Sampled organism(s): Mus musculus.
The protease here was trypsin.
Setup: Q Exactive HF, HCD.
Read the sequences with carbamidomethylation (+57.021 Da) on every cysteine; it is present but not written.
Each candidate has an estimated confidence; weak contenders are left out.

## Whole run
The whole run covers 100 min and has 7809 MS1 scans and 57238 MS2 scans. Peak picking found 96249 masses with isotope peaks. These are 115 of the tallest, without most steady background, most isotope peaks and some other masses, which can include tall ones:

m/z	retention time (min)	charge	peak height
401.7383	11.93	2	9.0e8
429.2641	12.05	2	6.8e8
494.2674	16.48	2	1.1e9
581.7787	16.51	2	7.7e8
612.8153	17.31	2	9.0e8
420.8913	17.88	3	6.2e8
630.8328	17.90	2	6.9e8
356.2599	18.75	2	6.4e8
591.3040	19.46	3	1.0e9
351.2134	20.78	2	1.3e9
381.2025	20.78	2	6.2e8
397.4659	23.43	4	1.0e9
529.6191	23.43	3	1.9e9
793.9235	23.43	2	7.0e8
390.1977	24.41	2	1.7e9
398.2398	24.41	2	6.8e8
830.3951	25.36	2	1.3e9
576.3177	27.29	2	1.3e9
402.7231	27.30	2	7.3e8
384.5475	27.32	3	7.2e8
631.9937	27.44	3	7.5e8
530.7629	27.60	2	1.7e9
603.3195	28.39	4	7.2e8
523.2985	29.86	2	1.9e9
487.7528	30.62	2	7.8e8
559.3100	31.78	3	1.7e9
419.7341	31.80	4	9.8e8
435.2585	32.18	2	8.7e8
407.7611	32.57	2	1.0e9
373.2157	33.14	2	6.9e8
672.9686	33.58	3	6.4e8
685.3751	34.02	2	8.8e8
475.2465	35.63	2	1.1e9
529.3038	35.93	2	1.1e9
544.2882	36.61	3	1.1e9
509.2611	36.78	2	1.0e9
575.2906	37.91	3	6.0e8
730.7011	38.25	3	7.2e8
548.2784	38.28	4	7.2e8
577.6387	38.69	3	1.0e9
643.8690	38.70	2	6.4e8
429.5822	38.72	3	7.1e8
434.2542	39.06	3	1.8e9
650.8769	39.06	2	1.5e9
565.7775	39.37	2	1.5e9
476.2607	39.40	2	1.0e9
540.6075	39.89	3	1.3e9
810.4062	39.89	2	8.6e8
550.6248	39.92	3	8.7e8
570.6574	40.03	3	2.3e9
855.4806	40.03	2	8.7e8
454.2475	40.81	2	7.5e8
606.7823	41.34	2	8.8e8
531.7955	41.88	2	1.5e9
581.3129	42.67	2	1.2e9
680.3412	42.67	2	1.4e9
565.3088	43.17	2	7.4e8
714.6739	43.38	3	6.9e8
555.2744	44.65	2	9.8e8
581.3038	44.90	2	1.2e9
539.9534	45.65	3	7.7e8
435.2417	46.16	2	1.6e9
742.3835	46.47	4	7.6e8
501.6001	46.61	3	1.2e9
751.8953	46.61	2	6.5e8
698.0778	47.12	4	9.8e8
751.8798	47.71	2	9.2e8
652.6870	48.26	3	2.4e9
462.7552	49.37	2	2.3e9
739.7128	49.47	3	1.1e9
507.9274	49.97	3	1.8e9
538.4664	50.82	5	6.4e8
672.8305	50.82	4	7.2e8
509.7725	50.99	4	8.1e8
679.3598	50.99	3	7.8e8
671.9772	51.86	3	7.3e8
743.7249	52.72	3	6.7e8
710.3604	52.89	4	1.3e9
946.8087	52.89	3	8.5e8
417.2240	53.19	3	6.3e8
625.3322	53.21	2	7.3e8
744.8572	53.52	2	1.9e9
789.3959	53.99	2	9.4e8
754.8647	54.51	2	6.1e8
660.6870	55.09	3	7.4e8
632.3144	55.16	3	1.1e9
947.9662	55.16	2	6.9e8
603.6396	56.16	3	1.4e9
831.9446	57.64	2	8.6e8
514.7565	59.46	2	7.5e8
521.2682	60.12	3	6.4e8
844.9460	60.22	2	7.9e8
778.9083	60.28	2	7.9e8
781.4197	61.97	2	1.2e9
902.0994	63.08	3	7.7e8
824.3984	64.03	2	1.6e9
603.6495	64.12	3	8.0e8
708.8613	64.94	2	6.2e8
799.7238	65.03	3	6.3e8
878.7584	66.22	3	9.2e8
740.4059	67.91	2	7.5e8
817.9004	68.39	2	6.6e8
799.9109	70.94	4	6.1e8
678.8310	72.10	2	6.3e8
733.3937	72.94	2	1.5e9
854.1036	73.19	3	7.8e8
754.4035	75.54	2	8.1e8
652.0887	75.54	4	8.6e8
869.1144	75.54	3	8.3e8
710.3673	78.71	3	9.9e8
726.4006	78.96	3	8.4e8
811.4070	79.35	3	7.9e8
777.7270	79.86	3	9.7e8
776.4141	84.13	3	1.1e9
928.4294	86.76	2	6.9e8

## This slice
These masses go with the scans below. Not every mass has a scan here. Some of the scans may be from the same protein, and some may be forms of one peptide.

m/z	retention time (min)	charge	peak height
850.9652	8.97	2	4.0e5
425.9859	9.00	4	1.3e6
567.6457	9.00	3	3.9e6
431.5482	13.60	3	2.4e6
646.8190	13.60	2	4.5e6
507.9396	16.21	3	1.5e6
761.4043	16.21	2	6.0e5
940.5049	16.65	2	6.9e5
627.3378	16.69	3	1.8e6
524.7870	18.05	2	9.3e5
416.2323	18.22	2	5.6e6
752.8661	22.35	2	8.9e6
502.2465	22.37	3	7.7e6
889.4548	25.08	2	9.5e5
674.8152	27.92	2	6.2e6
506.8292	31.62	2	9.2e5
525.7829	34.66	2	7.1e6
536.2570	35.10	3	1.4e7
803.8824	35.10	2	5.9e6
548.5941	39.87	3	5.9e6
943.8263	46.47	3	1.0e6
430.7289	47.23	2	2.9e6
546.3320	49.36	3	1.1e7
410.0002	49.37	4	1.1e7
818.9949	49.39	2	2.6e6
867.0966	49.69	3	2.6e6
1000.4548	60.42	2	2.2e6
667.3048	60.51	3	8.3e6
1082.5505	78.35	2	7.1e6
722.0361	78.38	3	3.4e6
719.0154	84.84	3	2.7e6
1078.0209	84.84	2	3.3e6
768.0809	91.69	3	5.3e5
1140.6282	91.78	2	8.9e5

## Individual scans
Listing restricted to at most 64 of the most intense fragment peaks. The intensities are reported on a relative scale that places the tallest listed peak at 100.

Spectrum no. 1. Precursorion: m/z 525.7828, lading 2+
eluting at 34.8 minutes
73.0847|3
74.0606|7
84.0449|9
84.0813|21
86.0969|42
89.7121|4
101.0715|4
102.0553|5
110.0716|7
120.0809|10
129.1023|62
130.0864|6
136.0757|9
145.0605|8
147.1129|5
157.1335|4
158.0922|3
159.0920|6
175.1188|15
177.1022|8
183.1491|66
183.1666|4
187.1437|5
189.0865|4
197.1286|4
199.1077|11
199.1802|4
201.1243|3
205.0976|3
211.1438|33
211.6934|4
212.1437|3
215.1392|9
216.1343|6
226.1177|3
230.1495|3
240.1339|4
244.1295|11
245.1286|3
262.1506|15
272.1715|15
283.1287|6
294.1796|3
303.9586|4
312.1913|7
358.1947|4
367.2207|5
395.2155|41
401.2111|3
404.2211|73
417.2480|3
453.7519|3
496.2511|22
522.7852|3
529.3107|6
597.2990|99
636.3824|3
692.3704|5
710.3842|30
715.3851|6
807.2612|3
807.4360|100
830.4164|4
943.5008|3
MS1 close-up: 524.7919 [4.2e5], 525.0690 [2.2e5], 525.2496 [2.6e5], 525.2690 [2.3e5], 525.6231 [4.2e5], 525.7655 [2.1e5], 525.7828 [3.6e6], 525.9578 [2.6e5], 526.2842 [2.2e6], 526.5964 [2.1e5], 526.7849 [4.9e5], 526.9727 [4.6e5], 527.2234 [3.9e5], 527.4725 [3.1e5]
Sequence: SGVPLTTGYR - secure
Source protein: Titin (Ttn, A2ASS6)
Fragment assignments: 807.4360 y7; 597.2990 y5; 404.2211 y7++; 183.1491 PL-CO internal; 86.0969 immonium L/I; 395.2155 y7-H2O++; 211.1438 PL internal; 710.3842 y6; 496.2511 y4; 175.1188 y1; 244.1295 b3; 136.0757 immonium Y; 215.1392 LT internal; 145.0605 b2; 312.1913 PLT internal; 74.0606 immonium T; 216.1343 a3; 692.3704 y6-H2O; 187.1437 LT-CO internal; 197.1286 VP internal; 226.1177 b3-H2O; 294.1796 PLT-H2O internal; 453.7519 y8++; 158.0922 y1-NH3

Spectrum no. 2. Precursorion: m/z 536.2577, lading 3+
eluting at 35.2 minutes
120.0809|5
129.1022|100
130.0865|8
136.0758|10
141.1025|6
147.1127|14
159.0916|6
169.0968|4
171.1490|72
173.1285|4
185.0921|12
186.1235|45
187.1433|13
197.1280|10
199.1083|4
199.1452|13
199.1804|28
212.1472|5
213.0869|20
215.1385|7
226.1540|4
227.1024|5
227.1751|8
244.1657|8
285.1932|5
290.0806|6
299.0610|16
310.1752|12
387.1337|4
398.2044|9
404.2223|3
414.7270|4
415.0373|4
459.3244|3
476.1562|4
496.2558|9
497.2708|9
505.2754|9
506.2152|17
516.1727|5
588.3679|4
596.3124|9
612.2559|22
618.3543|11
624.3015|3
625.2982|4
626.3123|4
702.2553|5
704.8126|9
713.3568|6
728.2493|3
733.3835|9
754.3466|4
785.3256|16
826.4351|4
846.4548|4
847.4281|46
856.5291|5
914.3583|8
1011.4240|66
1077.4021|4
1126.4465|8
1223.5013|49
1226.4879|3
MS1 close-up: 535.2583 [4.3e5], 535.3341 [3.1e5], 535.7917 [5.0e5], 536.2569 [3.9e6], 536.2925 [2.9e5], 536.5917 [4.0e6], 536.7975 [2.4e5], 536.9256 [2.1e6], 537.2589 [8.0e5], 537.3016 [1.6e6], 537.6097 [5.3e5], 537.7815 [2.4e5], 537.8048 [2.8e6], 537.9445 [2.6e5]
Sequence: VVGKPDPECEWYK - secure
Source protein: Titin (Ttn, A2ASS6)
Fragment assignments: 129.1022 y1-H2O; 171.1490 a2; 1011.4240 y7; 1223.5013 y9; 186.1235 GK internal; 612.2559 y9++; 213.0869 PD internal; 506.2152 y7++; 785.3256 y5; 147.1127 y1; 199.1452 b2; 185.0921 PD-CO internal; 310.1752 y2; 136.0758 immonium Y; 398.2044 GKPD internal; 704.8126 y11++; 496.2558 y3; 130.0865 y1-NH3; 1126.4465 y8; 159.0916 immonium W; 290.0806 EC internal; 227.1024 PE internal; 516.1727 PECE internal; 702.2553 PECEW internal; 285.1932 VGK internal; 387.1337 PEC internal; 625.2982 y4; 754.3466 y12++; 476.1562 CEW internal; 226.1540 KP internal; 199.1083 PE-CO internal; 728.2493 PDPECE internal

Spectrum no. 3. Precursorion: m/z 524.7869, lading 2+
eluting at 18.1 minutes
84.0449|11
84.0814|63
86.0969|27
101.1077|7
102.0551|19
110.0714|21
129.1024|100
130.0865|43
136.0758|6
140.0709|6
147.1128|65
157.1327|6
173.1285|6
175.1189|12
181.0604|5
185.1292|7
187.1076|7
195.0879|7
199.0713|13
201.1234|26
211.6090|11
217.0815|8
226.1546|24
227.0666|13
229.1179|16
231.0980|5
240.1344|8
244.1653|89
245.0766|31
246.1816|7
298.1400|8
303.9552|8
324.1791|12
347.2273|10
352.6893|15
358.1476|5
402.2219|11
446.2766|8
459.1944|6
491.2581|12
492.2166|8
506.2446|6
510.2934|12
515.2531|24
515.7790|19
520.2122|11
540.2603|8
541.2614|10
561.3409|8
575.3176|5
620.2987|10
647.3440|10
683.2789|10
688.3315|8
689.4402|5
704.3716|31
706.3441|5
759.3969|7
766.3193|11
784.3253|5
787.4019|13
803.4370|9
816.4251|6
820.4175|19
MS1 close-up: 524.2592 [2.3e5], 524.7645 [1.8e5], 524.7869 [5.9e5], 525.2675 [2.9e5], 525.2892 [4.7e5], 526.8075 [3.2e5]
Sequence: ETEKAFVPK - secure
Source protein: Titin (Ttn, A2ASS6)
Fragment assignments: 129.1024 y1-H2O; 244.1653 y2; 147.1128 y1; 84.0814 immonium K-NH3; 130.0865 y1-NH3; 226.1546 y2-H2O; 102.0551 a1; 515.7790 precursor-H2O++; 787.4019 b7-H2O; 84.0449 immonium E-H2O; 541.2614 b5-H2O; 688.3315 b6-H2O; 561.3409 y5; 446.2766 KAFV internal; 101.1077 immonium K; 706.3441 b6; 689.4402 y6; 231.0980 b2

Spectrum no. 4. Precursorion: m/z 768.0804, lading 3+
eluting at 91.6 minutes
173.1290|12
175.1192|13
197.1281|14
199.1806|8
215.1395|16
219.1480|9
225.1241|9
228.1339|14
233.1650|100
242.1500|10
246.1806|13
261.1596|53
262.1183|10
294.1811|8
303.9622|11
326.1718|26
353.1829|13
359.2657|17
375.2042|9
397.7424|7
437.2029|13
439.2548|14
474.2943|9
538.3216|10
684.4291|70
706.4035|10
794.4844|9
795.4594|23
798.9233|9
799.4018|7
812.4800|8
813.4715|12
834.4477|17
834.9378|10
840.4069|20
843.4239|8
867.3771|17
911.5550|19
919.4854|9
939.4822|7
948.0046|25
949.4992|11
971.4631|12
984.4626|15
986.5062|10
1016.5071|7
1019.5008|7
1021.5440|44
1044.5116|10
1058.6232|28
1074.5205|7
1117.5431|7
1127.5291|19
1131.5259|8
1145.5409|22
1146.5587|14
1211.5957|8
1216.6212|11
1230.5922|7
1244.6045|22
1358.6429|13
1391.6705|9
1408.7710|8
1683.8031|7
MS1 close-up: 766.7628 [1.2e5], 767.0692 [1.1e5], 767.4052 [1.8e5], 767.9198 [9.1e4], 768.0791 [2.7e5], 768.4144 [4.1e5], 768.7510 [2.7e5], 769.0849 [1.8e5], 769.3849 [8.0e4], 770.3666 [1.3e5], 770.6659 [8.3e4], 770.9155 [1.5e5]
Sequence: not identified

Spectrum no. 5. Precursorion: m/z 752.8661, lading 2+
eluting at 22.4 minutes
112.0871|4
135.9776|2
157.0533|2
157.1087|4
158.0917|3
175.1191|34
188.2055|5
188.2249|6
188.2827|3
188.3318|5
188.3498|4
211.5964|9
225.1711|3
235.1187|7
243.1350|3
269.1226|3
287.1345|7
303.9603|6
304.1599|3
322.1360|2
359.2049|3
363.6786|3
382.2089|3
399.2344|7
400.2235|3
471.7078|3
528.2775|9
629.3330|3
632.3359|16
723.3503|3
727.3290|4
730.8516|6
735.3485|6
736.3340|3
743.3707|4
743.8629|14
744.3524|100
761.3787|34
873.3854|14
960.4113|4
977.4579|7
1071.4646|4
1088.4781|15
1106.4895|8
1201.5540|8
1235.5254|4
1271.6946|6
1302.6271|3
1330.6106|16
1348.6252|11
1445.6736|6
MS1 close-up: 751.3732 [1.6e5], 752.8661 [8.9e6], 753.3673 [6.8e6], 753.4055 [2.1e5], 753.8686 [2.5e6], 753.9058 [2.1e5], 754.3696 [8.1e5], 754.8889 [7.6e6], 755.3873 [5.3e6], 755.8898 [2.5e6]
Sequence: RLEETDESQLER - secure
Source protein: Titin (Ttn, A2ASS6)
Fragment assignments: 744.3524 b6; 761.3787 y6; 175.1191 y1; 1330.6106 b11; 632.3359 y5; 1088.4781 b9; 873.3854 b7; 743.8629 precursor-H2O++; 1348.6252 y11; 528.2775 b4; 1201.5540 b10; 1106.4895 y9; 977.4579 y8; 399.2344 b3; 287.1345 y2-NH3; 727.3290 b6-NH3; 960.4113 b8; 1235.5254 y10; 112.0871 immonium R-NH3; 743.3707 y6-H2O; 157.1087 y1-H2O; 1071.4646 b9-NH3; 158.0917 y1-NH3; 400.2235 y3-NH3; 243.1350 LE internal; 304.1599 y2; 629.3330 b5; 382.2089 b3-NH3; 471.7078 b8-H2O++; 363.6786 b6-H2O++

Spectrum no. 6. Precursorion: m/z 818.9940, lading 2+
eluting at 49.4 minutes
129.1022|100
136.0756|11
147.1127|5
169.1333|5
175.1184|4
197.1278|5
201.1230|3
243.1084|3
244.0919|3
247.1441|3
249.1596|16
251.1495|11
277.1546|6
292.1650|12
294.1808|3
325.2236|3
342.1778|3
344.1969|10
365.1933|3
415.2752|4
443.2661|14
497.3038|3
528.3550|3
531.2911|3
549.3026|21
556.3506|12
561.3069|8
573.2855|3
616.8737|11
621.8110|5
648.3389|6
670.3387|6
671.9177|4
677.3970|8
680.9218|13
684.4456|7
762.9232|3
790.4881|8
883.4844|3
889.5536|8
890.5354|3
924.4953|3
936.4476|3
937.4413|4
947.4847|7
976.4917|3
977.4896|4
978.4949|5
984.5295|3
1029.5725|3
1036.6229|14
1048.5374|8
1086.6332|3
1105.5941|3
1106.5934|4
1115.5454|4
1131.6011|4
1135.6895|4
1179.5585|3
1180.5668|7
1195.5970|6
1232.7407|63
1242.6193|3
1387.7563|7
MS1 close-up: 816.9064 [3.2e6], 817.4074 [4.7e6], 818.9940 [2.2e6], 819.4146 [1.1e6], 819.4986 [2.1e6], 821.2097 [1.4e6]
Sequence: LYKPVFVLKPASFK - secure
Source protein: Titin (Ttn, A2ASS6)
Fragment assignments: 129.1022 y1-H2O; 1232.7407 y11; 549.3026 y5; 249.1596 a2; 443.2661 PVFV internal; 1036.6229 y9; 680.9218 y12++; 556.3506 PVFVL internal; 616.8737 y11++; 136.0756 immonium Y; 344.1969 PVF internal; 677.3970 y6; 790.4881 y7; 889.5536 y8; 684.4456 PVFVLK internal; 277.1546 b2; 147.1127 y1; 1135.6895 y10; 671.9177 y12-H2O++; 531.2911 y5-H2O; 294.1808 y2; 325.2236 KPV internal
Probably mixed in: VTNGAFTGEISPGM[Oxidation]IK [z=2] - 201.1230 b2; 561.3069 y5; 648.3389 y6; 947.4847 y9; 1048.5374 y10; 1195.5970 y11

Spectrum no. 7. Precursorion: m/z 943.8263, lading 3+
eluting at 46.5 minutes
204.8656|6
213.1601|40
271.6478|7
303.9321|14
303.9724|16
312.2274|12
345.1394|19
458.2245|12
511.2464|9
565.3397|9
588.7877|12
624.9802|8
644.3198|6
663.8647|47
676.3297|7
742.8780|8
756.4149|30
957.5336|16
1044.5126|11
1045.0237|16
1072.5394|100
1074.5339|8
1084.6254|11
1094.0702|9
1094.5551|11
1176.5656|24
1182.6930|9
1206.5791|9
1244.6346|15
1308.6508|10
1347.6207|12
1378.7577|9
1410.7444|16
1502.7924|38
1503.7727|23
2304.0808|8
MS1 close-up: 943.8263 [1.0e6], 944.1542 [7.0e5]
Sequence: LVEGGSVVFECQIGGNPKPHVYWKK with an M+1 precursor - favoured; alternatively LVEGGSVVFECQ[Deamidated]IGGNPKPHVYWKK - outside chance
Source protein: Titin (Ttn, A2ASS6)
Fragment assignments (top candidate): 213.1601 b2; 1410.7444 y12; 1045.0237 b20-NH3++; 957.5336 y7; 1094.5551 b21-NH3++; 1044.5126 y17++; 1308.6508 y23++; 1094.0702 y18++; 1182.6930 y9

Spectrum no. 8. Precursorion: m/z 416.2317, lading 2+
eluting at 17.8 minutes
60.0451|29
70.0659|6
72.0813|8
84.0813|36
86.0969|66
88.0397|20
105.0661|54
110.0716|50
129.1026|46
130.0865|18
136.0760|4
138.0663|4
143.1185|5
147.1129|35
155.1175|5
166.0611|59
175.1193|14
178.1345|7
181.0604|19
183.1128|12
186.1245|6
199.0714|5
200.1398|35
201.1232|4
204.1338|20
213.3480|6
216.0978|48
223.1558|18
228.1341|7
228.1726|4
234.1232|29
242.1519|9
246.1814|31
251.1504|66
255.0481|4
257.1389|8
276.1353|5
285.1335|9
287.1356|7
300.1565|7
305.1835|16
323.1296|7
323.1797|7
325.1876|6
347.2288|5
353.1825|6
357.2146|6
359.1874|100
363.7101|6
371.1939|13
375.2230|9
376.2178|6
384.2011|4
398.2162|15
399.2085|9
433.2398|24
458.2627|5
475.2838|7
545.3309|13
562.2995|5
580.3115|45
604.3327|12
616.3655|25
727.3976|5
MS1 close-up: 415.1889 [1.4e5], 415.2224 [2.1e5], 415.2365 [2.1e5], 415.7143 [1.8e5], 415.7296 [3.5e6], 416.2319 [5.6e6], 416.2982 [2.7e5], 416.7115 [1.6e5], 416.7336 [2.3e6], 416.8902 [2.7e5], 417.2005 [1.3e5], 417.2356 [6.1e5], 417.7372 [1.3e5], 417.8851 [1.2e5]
Sequence: SQAGIEVK - probable
Source protein: Titin (Ttn, A2ASS6)
Fragment assignments: 86.0969 immonium L/I; 216.0978 b2; 129.1026 y1-H2O; 84.0813 immonium K-NH3; 147.1129 y1; 246.1814 y2; 60.0451 a1; 616.3655 y6; 130.0865 y1-NH3; 371.1939 AGIE internal; 545.3309 y5; 375.2230 y3; 242.1519 AGI internal; 72.0813 immonium V; 287.1356 b3; 300.1565 GIE internal; 357.2146 y3-H2O; 363.7101 y7-H2O++; 199.0714 b2-NH3; 727.3976 y7-NH3; 228.1726 y2-H2O
Probably mixed in: IHFGATGK [z=2] - 204.1338 y2; 251.1504 b2; 305.1835 y3; 376.2178 y4; 398.2162 b3; 433.2398 y5; 580.3115 y6

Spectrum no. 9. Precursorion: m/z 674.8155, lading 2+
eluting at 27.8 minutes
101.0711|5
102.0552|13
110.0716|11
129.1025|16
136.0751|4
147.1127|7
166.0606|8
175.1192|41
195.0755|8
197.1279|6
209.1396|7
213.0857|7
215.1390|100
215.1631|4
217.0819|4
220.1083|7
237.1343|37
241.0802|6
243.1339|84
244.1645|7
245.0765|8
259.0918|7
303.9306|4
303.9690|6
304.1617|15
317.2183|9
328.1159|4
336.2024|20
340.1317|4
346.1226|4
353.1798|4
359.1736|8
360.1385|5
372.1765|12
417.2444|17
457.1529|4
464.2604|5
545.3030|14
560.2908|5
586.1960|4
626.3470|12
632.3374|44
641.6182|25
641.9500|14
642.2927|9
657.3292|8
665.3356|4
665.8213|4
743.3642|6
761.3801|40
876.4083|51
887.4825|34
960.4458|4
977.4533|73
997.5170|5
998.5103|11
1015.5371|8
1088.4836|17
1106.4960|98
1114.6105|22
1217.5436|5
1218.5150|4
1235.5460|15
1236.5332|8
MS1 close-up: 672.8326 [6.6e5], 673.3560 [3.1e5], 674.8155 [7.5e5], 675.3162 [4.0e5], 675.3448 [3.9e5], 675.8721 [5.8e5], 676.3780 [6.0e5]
Against scan 5, the neutral mass is about 156.10 Da lighter. Recurring here: scan 5's y1, y2, y5, y6, y8, y9 and y10. Shifted by that mass: scan 5's b3 to 243.1339 (b2 here), b4 to 372.1765 (b3 here).
Sequence: LEETDESQLER - secure
Source protein: Titin (Ttn, A2ASS6)
Fragment assignments: 215.1390 a2; 1106.4960 y9; 243.1339 b2; 977.4533 y8; 876.4083 y7; 632.3374 y5; 175.1192 y1; 761.3801 y6; 1088.4836 y9-H2O; 417.2444 y3; 1235.5460 y10; 304.1617 y2; 545.3030 y4; 102.0552 immonium E; 372.1765 b3; 245.0765 DE internal; 259.0918 EE internal; 743.3642 y6-H2O; 241.0802 EE-H2O internal; 360.1385 EET internal; 101.0711 immonium Q; 328.1159 ETD-H2O internal; 346.1226 ETD internal; 217.0819 TD internal; 1218.5150 y10-NH3

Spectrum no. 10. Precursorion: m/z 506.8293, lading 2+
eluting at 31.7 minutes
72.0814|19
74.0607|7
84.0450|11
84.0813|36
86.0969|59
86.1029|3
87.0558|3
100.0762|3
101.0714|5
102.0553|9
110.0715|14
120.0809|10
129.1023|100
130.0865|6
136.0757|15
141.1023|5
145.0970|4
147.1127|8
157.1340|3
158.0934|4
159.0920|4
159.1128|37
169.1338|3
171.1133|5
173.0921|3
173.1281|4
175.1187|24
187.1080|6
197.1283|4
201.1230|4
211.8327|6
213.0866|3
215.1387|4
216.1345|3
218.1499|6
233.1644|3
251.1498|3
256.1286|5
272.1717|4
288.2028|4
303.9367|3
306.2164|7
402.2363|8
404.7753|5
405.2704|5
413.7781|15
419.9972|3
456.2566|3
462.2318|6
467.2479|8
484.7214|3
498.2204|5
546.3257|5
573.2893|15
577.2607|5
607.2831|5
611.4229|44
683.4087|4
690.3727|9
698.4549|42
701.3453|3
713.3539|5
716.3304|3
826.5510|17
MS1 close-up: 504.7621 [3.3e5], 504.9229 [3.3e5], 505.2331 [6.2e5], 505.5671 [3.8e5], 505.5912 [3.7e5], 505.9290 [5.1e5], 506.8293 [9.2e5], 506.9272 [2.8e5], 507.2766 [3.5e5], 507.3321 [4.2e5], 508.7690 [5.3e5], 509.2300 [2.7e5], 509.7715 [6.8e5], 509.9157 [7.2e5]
Sequence: SVKSPLLIR - secure
Source protein: Titin (Ttn, A2ASS6)
Fragment assignments: 86.0969 immonium L/I; 611.4229 y5; 698.4549 y6; 159.1128 a2; 84.0813 immonium K-NH3; 175.1187 y1; 72.0814 immonium V; 826.5510 y7; 413.7781 y7++; 402.2363 b4; 306.2164 y5++; 187.1080 b2; 404.7753 y7-H2O++; 288.2028 y2; 158.0934 y1-NH3; 216.1345 KS internal

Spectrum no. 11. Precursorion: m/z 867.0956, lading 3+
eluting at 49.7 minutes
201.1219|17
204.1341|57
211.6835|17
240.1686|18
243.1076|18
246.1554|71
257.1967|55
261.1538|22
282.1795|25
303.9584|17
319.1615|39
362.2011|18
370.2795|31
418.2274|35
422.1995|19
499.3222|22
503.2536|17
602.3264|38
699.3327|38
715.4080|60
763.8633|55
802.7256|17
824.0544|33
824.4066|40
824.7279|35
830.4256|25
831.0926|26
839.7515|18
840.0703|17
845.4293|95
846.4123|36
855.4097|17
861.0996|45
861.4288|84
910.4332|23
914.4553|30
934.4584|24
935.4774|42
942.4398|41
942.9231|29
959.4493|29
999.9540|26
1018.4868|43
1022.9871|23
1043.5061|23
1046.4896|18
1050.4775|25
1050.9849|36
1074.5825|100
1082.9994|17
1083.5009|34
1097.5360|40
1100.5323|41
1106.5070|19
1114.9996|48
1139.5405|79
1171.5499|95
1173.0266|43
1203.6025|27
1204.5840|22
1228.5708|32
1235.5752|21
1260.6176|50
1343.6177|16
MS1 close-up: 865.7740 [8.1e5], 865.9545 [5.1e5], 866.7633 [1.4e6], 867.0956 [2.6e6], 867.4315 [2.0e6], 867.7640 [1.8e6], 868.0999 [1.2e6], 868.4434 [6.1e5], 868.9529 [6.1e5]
Sequence: QNLTVKDVTKEDQGEYSFVVDGK - probable
Source protein: Titin (Ttn, A2ASS6)
Fragment assignments: 861.4288 precursor-NH3+++; 204.1341 y2; 861.0996 precursor-H2O+++; 1100.5323 y10; 319.1615 y3; 418.2274 y4; 1083.5009 y10-NH3; 1228.5708 y11; 914.4553 y8; 959.4493 b17-H2O++; 1043.5061 y9; 243.1076 b2; 1343.6177 y12

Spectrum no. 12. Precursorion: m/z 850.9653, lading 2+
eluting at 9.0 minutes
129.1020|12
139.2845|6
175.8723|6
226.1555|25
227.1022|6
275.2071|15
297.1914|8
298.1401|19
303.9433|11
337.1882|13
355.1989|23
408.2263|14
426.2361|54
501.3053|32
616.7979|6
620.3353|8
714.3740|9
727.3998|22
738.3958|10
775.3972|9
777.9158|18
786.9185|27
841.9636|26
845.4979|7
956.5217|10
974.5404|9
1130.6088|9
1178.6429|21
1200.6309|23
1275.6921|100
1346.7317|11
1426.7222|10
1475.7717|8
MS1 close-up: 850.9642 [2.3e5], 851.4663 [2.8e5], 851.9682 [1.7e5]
Sequence: KPEAPPPKEPEPEKK - secure
Source protein: a variant or close relative of Titin (Ttn, A2ASS6)
Fragment assignments: 1275.6921 y11; 426.2361 b4; 501.3053 y4; 786.9185 y14++; 841.9636 precursor-H2O++; 226.1555 b2; 355.1989 b3; 1200.6309 b11; 727.3998 y6; 1178.6429 y10; 298.1401 PEA internal; 777.9158 b14++; 275.2071 y2; 408.2263 b4-H2O; 337.1882 b3-H2O; 129.1020 y1-H2O; 1346.7317 y12; 956.5217 b9-H2O; 1426.7222 b13; 738.3958 y13++; 974.5404 b9; 1475.7717 y13; 620.3353 b6; 845.4979 b8; 227.1022 PE internal

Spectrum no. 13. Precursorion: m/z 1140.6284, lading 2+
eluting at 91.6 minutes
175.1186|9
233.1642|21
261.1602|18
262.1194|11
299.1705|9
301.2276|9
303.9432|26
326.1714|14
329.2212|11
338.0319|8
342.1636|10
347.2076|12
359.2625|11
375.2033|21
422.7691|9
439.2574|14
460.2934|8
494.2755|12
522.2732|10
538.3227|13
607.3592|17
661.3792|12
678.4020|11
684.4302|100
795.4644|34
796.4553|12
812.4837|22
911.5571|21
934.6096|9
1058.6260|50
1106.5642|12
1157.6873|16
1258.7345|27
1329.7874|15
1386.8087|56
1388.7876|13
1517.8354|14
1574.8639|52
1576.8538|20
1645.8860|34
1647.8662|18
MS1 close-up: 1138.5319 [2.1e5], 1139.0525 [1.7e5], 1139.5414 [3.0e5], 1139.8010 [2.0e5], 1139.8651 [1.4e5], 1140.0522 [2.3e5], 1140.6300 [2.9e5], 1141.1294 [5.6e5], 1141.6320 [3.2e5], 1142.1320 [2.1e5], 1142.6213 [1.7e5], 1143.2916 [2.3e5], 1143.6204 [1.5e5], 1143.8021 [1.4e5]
Sequence: FLFGGLAGMGATVFVQPLDLVK - secure
Source protein: Mitochondrial 2-oxoglutarate/malate carrier protein (Slc25a11, Q9CR62)
Fragment assignments: 684.4302 y6; 1386.8087 y13; 1574.8639 y15; 1058.6260 y9; 795.4644 y7-NH3; 1645.8860 y16; 1258.7345 y11; 812.4837 y7; 375.2033 FVQ internal; 233.1642 a2; 911.5571 y8; 261.1602 b2; 1157.6873 y10; 1329.7874 y12; 439.2574 PLDL internal; 326.1714 PLD internal; 1517.8354 y14; 538.3227 PLDLV internal; 494.2755 a5; 359.2625 y3; 262.1194 FGG internal; 522.2732 b5; 299.1705 GGLA internal

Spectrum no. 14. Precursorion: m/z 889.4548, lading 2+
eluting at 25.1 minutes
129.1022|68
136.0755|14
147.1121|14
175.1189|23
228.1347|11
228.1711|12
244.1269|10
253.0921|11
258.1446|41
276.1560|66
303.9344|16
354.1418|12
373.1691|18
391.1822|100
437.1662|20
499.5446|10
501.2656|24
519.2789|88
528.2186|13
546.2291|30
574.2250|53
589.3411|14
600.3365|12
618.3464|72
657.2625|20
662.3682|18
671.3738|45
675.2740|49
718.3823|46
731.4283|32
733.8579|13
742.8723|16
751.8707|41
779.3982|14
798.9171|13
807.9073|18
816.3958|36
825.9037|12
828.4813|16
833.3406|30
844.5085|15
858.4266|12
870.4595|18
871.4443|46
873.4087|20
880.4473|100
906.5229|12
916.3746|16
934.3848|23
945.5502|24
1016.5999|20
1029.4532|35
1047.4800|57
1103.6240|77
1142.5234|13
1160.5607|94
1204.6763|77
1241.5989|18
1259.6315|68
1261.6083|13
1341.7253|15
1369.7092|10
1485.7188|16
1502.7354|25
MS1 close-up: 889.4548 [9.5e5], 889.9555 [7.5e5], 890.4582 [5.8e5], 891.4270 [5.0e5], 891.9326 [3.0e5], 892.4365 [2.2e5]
Sequence: YGTDHTSATLIVKDEK - secure
Source protein: Titin (Ttn, A2ASS6)
Fragment assignments: 391.1822 y3; 880.4473 precursor-H2O++; 1160.5607 b11; 519.2789 y4; 1204.6763 y11; 1103.6240 y10; 618.3464 y5; 129.1022 y1-H2O; 1259.6315 b12; 276.1560 y2; 1047.4800 b10; 574.2250 b5; 675.2740 b6; 671.3738 y12++; 258.1446 y2-H2O; 751.8707 b14++; 816.3958 b15++; 1029.4532 b10-H2O; 731.4283 y6; 833.3406 b8; 546.2291 a5; 1502.7354 b14; 501.2656 y4-H2O; 945.5502 y8; 934.3848 b9; 437.1662 b4; 657.2625 b6-H2O; 1016.5999 y9; 1241.5989 b12-H2O; 373.1691 y3-H2O; 807.9073 y15++; 662.3682 y12-H2O++; 742.8723 b14-H2O++; 916.3746 b9-H2O; 1485.7188 b14-NH3; 1341.7253 y12; 844.5085 y7; 779.3982 y14++; 136.0755 immonium Y; 147.1121 y1; 798.9171 y15-H2O++; 600.3365 y5-H2O; 228.1711 VK internal; 354.1418 TDH internal; 253.0921 DH internal; 1369.7092 b13-H2O; 244.1269 KD internal

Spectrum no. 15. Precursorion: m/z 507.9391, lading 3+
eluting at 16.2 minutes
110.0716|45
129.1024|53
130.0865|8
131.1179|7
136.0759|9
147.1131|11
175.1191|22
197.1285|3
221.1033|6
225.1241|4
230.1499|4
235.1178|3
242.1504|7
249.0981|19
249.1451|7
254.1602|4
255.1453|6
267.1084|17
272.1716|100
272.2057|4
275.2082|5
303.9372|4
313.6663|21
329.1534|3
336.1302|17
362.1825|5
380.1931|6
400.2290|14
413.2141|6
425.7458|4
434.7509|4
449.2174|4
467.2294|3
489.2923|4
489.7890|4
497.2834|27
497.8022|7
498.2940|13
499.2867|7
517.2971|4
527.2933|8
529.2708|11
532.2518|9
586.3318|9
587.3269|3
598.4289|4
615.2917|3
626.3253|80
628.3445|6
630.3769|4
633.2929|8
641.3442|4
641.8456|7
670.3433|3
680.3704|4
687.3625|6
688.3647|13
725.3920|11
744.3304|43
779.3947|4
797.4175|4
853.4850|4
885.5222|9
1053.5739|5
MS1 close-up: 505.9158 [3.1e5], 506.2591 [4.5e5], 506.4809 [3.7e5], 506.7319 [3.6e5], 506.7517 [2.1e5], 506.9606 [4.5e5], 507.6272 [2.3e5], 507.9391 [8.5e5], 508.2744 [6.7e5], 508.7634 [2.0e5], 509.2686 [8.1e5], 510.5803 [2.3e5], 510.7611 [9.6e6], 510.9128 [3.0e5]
Sequence: EHISTTKVPEQPR - secure
Source protein: Titin (Ttn, A2ASS6)
Fragment assignments: 272.1716 y2; 626.3253 y5; 110.0716 immonium H; 175.1191 y1; 313.6663 y5++; 249.0981 b2-H2O; 267.1084 b2; 400.2290 y3; 688.3647 y12-NH3++; 725.3920 y6; 529.2708 y4; 628.3445 y11++; 380.1931 b3; 255.1453 y2-NH3; 362.1825 b3-H2O; 449.2174 b4-H2O; 853.4850 y7; 779.3947 b7-H2O; 230.1499 TK internal; 797.4175 b7; 254.1602 y2-H2O; 467.2294 b4; 197.1285 VP internal

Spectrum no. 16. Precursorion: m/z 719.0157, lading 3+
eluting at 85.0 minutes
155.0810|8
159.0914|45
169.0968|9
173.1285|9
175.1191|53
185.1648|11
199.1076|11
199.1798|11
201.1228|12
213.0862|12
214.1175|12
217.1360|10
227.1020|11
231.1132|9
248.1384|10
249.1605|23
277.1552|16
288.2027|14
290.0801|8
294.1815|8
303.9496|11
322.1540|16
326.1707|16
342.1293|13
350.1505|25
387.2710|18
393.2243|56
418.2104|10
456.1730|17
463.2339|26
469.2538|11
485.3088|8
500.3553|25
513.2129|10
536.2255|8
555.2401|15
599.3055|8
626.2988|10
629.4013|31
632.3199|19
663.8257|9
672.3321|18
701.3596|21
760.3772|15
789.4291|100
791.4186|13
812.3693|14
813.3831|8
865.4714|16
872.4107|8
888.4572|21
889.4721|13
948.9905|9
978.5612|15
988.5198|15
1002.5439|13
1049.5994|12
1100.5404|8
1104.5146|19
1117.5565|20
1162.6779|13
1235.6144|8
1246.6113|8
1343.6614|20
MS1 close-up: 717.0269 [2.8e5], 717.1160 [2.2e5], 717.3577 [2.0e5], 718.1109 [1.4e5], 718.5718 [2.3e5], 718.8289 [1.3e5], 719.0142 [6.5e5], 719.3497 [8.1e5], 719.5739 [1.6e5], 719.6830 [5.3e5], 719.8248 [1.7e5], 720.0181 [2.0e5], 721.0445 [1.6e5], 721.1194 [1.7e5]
Sequence: IYWYWPEDNVCELVIR - secure
Source protein: Titin (Ttn, A2ASS6)
Fragment assignments: 789.4291 y6; 175.1191 y1; 159.0914 immonium W; 629.4013 y5; 463.2339 b3; 500.3553 y4; 350.1505 YW internal; 249.1605 a2; 1343.6614 y11; 1117.5565 y9; 387.2710 y3; 672.3321 y11++; 456.1730 PEDN internal; 277.1552 b2; 322.1540 YW-CO internal; 555.2401 PEDNV internal; 288.2027 y2; 812.3693 b5; 342.1293 PED internal; 1002.5439 y8; 214.1175 NV internal; 227.1020 PE internal; 199.1076 PE-CO internal; 513.2129 YWY internal; 626.2988 b4; 663.8257 y11-NH3++; 290.0801 CE internal; 1100.5404 y9-NH3; 1246.6113 y10; 536.2255 WYW internal

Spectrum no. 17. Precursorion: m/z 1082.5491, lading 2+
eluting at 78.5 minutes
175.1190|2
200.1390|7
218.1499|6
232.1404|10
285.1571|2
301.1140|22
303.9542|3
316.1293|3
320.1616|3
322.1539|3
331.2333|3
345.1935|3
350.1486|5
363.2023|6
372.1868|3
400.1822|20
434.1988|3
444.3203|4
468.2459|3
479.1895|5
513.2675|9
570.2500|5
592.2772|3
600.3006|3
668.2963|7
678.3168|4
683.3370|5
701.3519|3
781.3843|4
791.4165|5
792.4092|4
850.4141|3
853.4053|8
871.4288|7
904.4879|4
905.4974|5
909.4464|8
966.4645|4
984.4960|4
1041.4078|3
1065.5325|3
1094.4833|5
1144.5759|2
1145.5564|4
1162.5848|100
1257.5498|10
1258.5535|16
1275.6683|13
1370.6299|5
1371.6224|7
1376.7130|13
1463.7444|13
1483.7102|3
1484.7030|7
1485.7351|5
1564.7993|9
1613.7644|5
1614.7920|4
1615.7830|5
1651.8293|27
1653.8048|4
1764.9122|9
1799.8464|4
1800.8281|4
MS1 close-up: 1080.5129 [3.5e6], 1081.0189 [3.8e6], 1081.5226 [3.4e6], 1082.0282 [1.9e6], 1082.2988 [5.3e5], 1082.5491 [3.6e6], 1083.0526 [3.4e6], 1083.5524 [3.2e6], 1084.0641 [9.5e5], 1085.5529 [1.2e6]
Sequence: DGQVISTSTLPGVQISFSDGR - secure
Source protein: Titin (Ttn, A2ASS6)
Fragment assignments: 1162.5848 y11; 1651.8293 y16; 301.1140 b3; 400.1822 b4; 1463.7444 y14; 1275.6683 y12; 1376.7130 y13; 232.1404 y2; 513.2675 b5; 1764.9122 y17; 1564.7993 y15; 909.4464 y8; 668.2963 y6; 683.3370 b7-H2O; 781.3843 y7; 1145.5564 y11-NH3; 984.4960 b10-H2O; 701.3519 b7; 1065.5325 y10; 372.1868 a4; 600.3006 b6; 434.1988 y4; 285.1571 GQV internal; 1144.5759 y11-H2O; 175.1190 y1
Probably mixed in: AKYWELIYEDCMDLIAK [z=2] - 200.1390 b2; 218.1499 y2; 331.2333 y3; 363.2023 b3; 444.3203 y4; 850.4141 y7; 904.4879 b7; 1094.4833 y9; 1257.5498 y10; 1370.6299 y11; 1483.7102 y12

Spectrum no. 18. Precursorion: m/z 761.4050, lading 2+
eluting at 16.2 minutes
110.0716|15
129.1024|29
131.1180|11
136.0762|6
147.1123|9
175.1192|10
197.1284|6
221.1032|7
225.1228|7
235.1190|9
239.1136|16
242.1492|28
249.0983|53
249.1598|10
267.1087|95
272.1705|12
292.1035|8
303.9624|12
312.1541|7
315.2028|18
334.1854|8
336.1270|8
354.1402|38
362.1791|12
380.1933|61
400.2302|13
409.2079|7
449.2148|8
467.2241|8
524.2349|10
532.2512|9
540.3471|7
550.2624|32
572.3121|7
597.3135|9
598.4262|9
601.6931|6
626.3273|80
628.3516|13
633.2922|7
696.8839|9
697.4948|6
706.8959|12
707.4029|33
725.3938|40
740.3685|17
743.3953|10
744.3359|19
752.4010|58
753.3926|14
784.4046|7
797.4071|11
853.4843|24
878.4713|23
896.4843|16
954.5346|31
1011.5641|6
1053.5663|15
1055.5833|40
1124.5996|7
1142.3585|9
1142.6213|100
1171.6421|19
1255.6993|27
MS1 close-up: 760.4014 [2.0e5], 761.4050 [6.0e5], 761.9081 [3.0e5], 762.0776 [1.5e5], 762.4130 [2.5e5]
Same neutral mass as scan 15, in a different charge state and at about the same time. Recurring here: scan 15's b7, y1, y2, y3, y5, y6, y7 and y11++.
Sequence: EHISTTKVPEQPR - secure
Source protein: Titin (Ttn, A2ASS6)
Fragment assignments: 1142.6213 y10; 267.1087 b2; 626.3273 y5; 380.1933 b3; 752.4010 precursor-H2O++; 249.0983 b2-H2O; 1055.5833 y9; 725.3938 y6; 550.2624 b5-H2O; 954.5346 y8; 1255.6993 y11; 853.4843 y7; 878.4713 b8-H2O; 896.4843 b8; 239.1136 a2; 110.0716 immonium H; 628.3516 y11++; 400.2302 y3; 362.1791 b3-H2O; 272.1705 y2; 797.4071 b7; 175.1192 y1; 696.8839 y12++; 467.2241 b4; 449.2148 b4-H2O; 1124.5996 y10-H2O; 197.1284 VP internal

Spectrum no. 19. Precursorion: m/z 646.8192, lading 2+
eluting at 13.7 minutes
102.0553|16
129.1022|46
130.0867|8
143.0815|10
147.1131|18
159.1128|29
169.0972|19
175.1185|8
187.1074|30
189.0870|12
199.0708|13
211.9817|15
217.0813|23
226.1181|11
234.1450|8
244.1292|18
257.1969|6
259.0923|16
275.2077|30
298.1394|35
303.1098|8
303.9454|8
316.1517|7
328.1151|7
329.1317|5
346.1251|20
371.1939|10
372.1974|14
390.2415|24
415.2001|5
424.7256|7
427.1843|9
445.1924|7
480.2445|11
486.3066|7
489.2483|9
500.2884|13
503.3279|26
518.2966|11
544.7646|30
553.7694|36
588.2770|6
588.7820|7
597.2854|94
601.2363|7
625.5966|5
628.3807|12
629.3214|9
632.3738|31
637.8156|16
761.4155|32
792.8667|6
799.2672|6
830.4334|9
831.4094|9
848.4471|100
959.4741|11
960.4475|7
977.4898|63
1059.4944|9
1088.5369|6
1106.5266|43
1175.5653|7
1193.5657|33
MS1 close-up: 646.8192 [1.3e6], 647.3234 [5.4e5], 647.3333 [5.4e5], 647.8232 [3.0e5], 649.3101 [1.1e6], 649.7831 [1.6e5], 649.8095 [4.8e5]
Sequence: VSEESEELRSK - secure
Source protein: Titin (Ttn, A2ASS6)
Fragment assignments: 848.4471 y7; 597.2854 y10++; 977.4898 y8; 129.1022 y1-H2O; 1106.5266 y9; 553.7694 y9++; 298.1394 b3-H2O; 1193.5657 y10; 761.4155 y6; 632.3738 y5; 187.1074 b2; 544.7646 y9-H2O++; 159.1128 a2; 503.3279 y4; 390.2415 y3; 217.0813 SE internal; 346.1251 SEE internal; 169.0972 b2-H2O; 147.1131 y1; 102.0553 immonium E; 259.0923 EE internal; 637.8156 precursor-H2O++; 199.0708 SE-H2O internal; 189.0870 SE-CO internal; 959.4741 y8-H2O; 480.2445 y8-H2O++; 1059.4944 b9; 489.2483 y8++; 427.1843 b4-H2O; 830.4334 y7-H2O; 234.1450 y2; 130.0867 y1-NH3; 588.7820 y10-H2O++ isotope; 316.1517 b3; 328.1151 SEE-H2O internal; 445.1924 b4; 424.7256 y7++; 486.3066 y4-NH3; 588.2770 y10-H2O++

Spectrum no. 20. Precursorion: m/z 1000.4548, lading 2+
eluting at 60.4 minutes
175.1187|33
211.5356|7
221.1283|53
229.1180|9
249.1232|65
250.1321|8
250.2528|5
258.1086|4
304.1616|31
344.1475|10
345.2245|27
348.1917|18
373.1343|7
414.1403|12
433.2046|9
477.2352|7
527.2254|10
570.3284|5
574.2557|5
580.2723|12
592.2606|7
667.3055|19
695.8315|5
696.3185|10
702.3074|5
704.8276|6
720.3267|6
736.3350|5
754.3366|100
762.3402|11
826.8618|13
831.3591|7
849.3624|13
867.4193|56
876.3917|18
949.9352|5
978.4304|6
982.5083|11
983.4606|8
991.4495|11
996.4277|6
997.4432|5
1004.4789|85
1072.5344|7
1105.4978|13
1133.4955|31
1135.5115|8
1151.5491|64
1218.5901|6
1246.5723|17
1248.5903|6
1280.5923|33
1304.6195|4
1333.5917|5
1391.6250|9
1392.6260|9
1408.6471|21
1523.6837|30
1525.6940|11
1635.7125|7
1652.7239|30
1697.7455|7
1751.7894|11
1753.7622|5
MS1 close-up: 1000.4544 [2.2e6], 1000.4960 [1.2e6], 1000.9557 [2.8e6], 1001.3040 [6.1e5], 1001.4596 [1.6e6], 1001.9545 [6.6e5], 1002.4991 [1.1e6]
Sequence: TFVEDQEFHISSFEER - secure
Source protein: Titin (Ttn, A2ASS6)
Fragment assignments: 754.3366 y6; 1004.4789 y8; 249.1232 b2; 1151.5491 y9; 867.4193 y7; 221.1283 a2; 1280.5923 y10; 175.1187 y1; 304.1616 y2; 1133.4955 b9; 1652.7239 y13; 1523.6837 y12; 1408.6471 y11; 667.3055 y5; 348.1917 b3; 876.3917 y14++; 1246.5723 b10; 1105.4978 a9; 826.8618 y13++; 849.3624 b7; 580.2723 y4; 762.3402 y12++; 1751.7894 y14; 991.4495 precursor-H2O++; 696.3185 y11-NH3++; 344.1475 VED internal; 433.2046 y3; 1392.6260 y11-NH3 isotope; 229.1180 VE internal; 1391.6250 y11-NH3; 477.2352 b4; 373.1343 EDQ internal; 592.2606 b5; 831.3591 b7-H2O; 704.8276 y11++; 996.4277 b8; 720.3267 b6; 702.3074 b6-H2O; 574.2557 b5-H2O; 949.9352 y15++; 258.1086 QE internal

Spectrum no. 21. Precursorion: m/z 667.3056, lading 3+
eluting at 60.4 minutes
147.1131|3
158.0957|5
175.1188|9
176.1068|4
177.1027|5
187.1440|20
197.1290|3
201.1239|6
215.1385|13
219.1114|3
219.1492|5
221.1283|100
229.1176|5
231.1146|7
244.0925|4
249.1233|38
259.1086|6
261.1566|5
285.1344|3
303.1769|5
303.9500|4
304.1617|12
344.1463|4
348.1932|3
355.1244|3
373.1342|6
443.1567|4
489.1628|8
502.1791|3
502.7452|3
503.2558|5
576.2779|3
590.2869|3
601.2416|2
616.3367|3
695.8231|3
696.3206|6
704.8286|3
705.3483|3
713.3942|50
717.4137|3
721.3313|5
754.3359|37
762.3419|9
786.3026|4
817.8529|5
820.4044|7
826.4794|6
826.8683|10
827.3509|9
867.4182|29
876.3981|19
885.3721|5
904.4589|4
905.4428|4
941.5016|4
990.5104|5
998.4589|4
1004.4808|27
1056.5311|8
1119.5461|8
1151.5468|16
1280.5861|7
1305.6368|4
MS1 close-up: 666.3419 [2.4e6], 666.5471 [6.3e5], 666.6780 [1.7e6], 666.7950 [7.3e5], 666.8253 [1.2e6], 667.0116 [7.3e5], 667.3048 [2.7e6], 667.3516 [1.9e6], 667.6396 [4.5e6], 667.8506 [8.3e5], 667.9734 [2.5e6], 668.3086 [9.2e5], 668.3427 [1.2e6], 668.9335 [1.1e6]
Same neutral mass as scan 20, in a different charge state and at about the same time. Recurring here: that scan's y7, y8, y9, y10, y11++, y12++, y13++ and y14++.
Sequence: TFVEDQEFHISSFEER - secure
Source protein: Titin (Ttn, A2ASS6)
Fragment assignments: 221.1283 a2; 249.1233 b2; 754.3359 y6; 867.4182 y7; 1004.4808 y8; 876.3981 y14++; 1151.5468 y9; 304.1617 y2; 826.8683 y13++; 175.1188 y1; 762.3419 y12++; 1280.5861 y10; 231.1146 b2-H2O; 201.1239 IS internal; 696.3206 y11-NH3++; 373.1342 EDQ internal; 817.8529 y13-H2O++; 229.1176 VE internal; 344.1463 VED internal; 244.0925 DQ internal; 695.8231 y11-H2O++; 355.1244 EDQ-H2O internal; 502.1791 EDQE internal; 285.1344 FH internal; 502.7452 y8++; 704.8286 y11++; 576.2779 y9++; 348.1932 b3

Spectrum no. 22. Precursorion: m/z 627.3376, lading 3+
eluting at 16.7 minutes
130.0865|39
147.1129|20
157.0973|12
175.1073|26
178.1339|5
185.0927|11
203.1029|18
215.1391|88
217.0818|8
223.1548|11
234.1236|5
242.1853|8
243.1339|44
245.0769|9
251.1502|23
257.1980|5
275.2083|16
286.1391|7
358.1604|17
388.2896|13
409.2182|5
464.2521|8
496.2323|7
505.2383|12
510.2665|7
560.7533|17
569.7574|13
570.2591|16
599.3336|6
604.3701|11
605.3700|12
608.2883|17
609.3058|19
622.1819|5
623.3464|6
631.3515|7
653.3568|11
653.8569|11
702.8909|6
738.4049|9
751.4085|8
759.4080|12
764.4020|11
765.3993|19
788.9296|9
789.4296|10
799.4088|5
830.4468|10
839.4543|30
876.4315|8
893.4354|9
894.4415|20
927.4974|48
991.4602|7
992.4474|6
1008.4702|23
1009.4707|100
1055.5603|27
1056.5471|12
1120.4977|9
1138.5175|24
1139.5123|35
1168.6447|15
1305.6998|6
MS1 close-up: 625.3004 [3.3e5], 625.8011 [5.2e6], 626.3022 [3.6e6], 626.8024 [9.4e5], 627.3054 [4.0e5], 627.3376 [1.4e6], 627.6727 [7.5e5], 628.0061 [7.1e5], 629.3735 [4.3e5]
Sequence: TTTTAVHIQPAQEQARK - secure
Source protein: Titin (Ttn, A2ASS6)
Fragment assignments: 927.4974 y8; 130.0865 y1-NH3; 839.4543 y15++; 1055.5603 y9; 175.1073 a2; 147.1129 y1; 203.1029 b2; 1168.6447 y10; 759.4080 y6; 653.8569 y11++ isotope; 185.0927 b2-H2O; 653.3568 y11++; 789.4296 y14++ isotope; 830.4468 y7; 738.4049 y13++; 788.9296 y14++; 464.2521 y8++; 631.3515 y5; 286.1391 b3-H2O; 1305.6998 y11; 702.8909 y12++; 409.2182 TAVH internal
Probably mixed in: LEDECSELKK [z=2] - 243.1339 b2; 275.2083 y2; 358.1604 b3; 388.2896 y3; 604.3701 y5; 893.4354 y7; 1008.4702 y8

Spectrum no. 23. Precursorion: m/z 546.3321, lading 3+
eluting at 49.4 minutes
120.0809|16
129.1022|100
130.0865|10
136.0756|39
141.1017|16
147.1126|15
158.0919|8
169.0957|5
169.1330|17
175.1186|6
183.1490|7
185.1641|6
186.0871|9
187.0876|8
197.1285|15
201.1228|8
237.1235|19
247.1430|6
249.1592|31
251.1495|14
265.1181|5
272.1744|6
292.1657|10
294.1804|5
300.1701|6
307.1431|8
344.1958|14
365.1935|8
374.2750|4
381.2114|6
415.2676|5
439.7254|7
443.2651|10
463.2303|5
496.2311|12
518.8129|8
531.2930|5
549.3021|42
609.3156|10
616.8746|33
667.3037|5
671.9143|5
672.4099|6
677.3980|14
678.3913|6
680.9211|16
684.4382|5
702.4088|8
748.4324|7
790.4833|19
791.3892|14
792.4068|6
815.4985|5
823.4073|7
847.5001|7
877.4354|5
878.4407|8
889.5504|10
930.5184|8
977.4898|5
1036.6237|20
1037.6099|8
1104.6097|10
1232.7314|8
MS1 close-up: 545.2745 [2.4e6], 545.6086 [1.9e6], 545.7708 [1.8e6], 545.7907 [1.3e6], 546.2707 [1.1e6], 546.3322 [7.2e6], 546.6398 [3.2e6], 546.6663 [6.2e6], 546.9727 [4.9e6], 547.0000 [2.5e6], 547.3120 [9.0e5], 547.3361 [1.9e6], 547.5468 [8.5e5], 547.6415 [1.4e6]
Same neutral mass as scan 6, at another charge and at about the same time. The peaks in common include that scan's y5, y6, y7, y8, y9, y11, y11++ and y12++.
Sequence: LYKPVFVLKPASFK - secure
Source protein: Titin (Ttn, A2ASS6)
Fragment assignments: 129.1022 y1-H2O; 549.3021 y5; 136.0756 immonium Y; 616.8746 y11++; 249.1592 a2; 1036.6237 y9; 790.4833 y7; 169.1330 PV-CO internal; 120.0809 immonium F; 680.9211 y12++; 141.1017 PA-CO internal; 197.1285 PV internal; 147.1126 y1; 344.1958 PVF internal; 677.3980 y6; 443.2651 PVFV internal; 292.1657 YK internal; 130.0865 y1-NH3; 889.5504 y8; 518.8129 y9++; 1232.7314 y11; 748.4324 b6; 847.5001 b7; 672.4099 b12++; 247.1430 VF internal; 381.2114 y3; 531.2930 y5-H2O; 169.0957 PA internal; 294.1804 y2; 671.9143 y12-H2O++
Probably mixed in: LHNMIVDLDNVVKK [z=3] - 251.1495 b2; 365.1935 b3; 374.2750 y3; 496.2311 b4; 609.3156 b5; 815.4985 y7; 823.4073 b7

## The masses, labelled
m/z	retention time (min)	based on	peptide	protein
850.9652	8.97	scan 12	KPEAPPPKEPEPEKK	a variant or close relative of Ttn
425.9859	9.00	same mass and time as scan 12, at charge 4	KPEAPPPKEPEPEKK	a variant or close relative of Ttn
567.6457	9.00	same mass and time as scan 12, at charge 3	KPEAPPPKEPEPEKK	a variant or close relative of Ttn
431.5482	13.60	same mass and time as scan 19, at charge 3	VSEESEELRSK	Ttn
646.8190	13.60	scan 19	VSEESEELRSK	Ttn
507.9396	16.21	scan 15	EHISTTKVPEQPR	Ttn
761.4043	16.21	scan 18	EHISTTKVPEQPR	Ttn
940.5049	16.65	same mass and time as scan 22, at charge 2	TTTTAVHIQPAQEQARK	Ttn
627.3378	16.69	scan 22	TTTTAVHIQPAQEQARK	Ttn
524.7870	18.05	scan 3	ETEKAFVPK	Ttn
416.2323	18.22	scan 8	SQAGIEVK	Ttn
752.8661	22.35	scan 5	RLEETDESQLER	Ttn
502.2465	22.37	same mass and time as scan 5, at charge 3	RLEETDESQLER	Ttn
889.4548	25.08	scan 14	YGTDHTSATLIVKDEK	Ttn
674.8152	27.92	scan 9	LEETDESQLER	Ttn
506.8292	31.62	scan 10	SVKSPLLIR	Ttn
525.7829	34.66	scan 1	SGVPLTTGYR	Ttn
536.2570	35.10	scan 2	VVGKPDPECEWYK	Ttn
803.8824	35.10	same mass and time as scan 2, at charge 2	VVGKPDPECEWYK	Ttn
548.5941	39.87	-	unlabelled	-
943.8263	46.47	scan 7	LVEGGSVVFECQIGGNPKPHVYWKK with an M+1 precursor (uncertain)	Ttn
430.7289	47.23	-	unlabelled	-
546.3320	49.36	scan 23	LYKPVFVLKPASFK	Ttn
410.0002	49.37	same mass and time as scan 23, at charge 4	LYKPVFVLKPASFK	Ttn
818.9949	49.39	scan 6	LYKPVFVLKPASFK	Ttn
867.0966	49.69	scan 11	QNLTVKDVTKEDQGEYSFVVDGK	Ttn
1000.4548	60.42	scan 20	TFVEDQEFHISSFEER	Ttn
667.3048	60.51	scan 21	TFVEDQEFHISSFEER	Ttn
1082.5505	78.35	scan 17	DGQVISTSTLPGVQISFSDGR	Ttn
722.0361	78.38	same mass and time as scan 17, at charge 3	DGQVISTSTLPGVQISFSDGR	Ttn
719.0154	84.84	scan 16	IYWYWPEDNVCELVIR	Ttn
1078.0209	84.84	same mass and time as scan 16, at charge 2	IYWYWPEDNVCELVIR	Ttn
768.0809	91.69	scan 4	unlabelled	-
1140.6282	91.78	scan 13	FLFGGLAGMGATVFVQPLDLVK	Slc25a11

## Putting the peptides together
- Scans 1, 2, 3, 5, 6, 7, 8, 9, 10, 11, 12, 14, 15, 16, 17, 18, 19, 20, 21, 22 and 23: 18 peptides of Titin (Ttn, A2ASS6) or of its close relatives.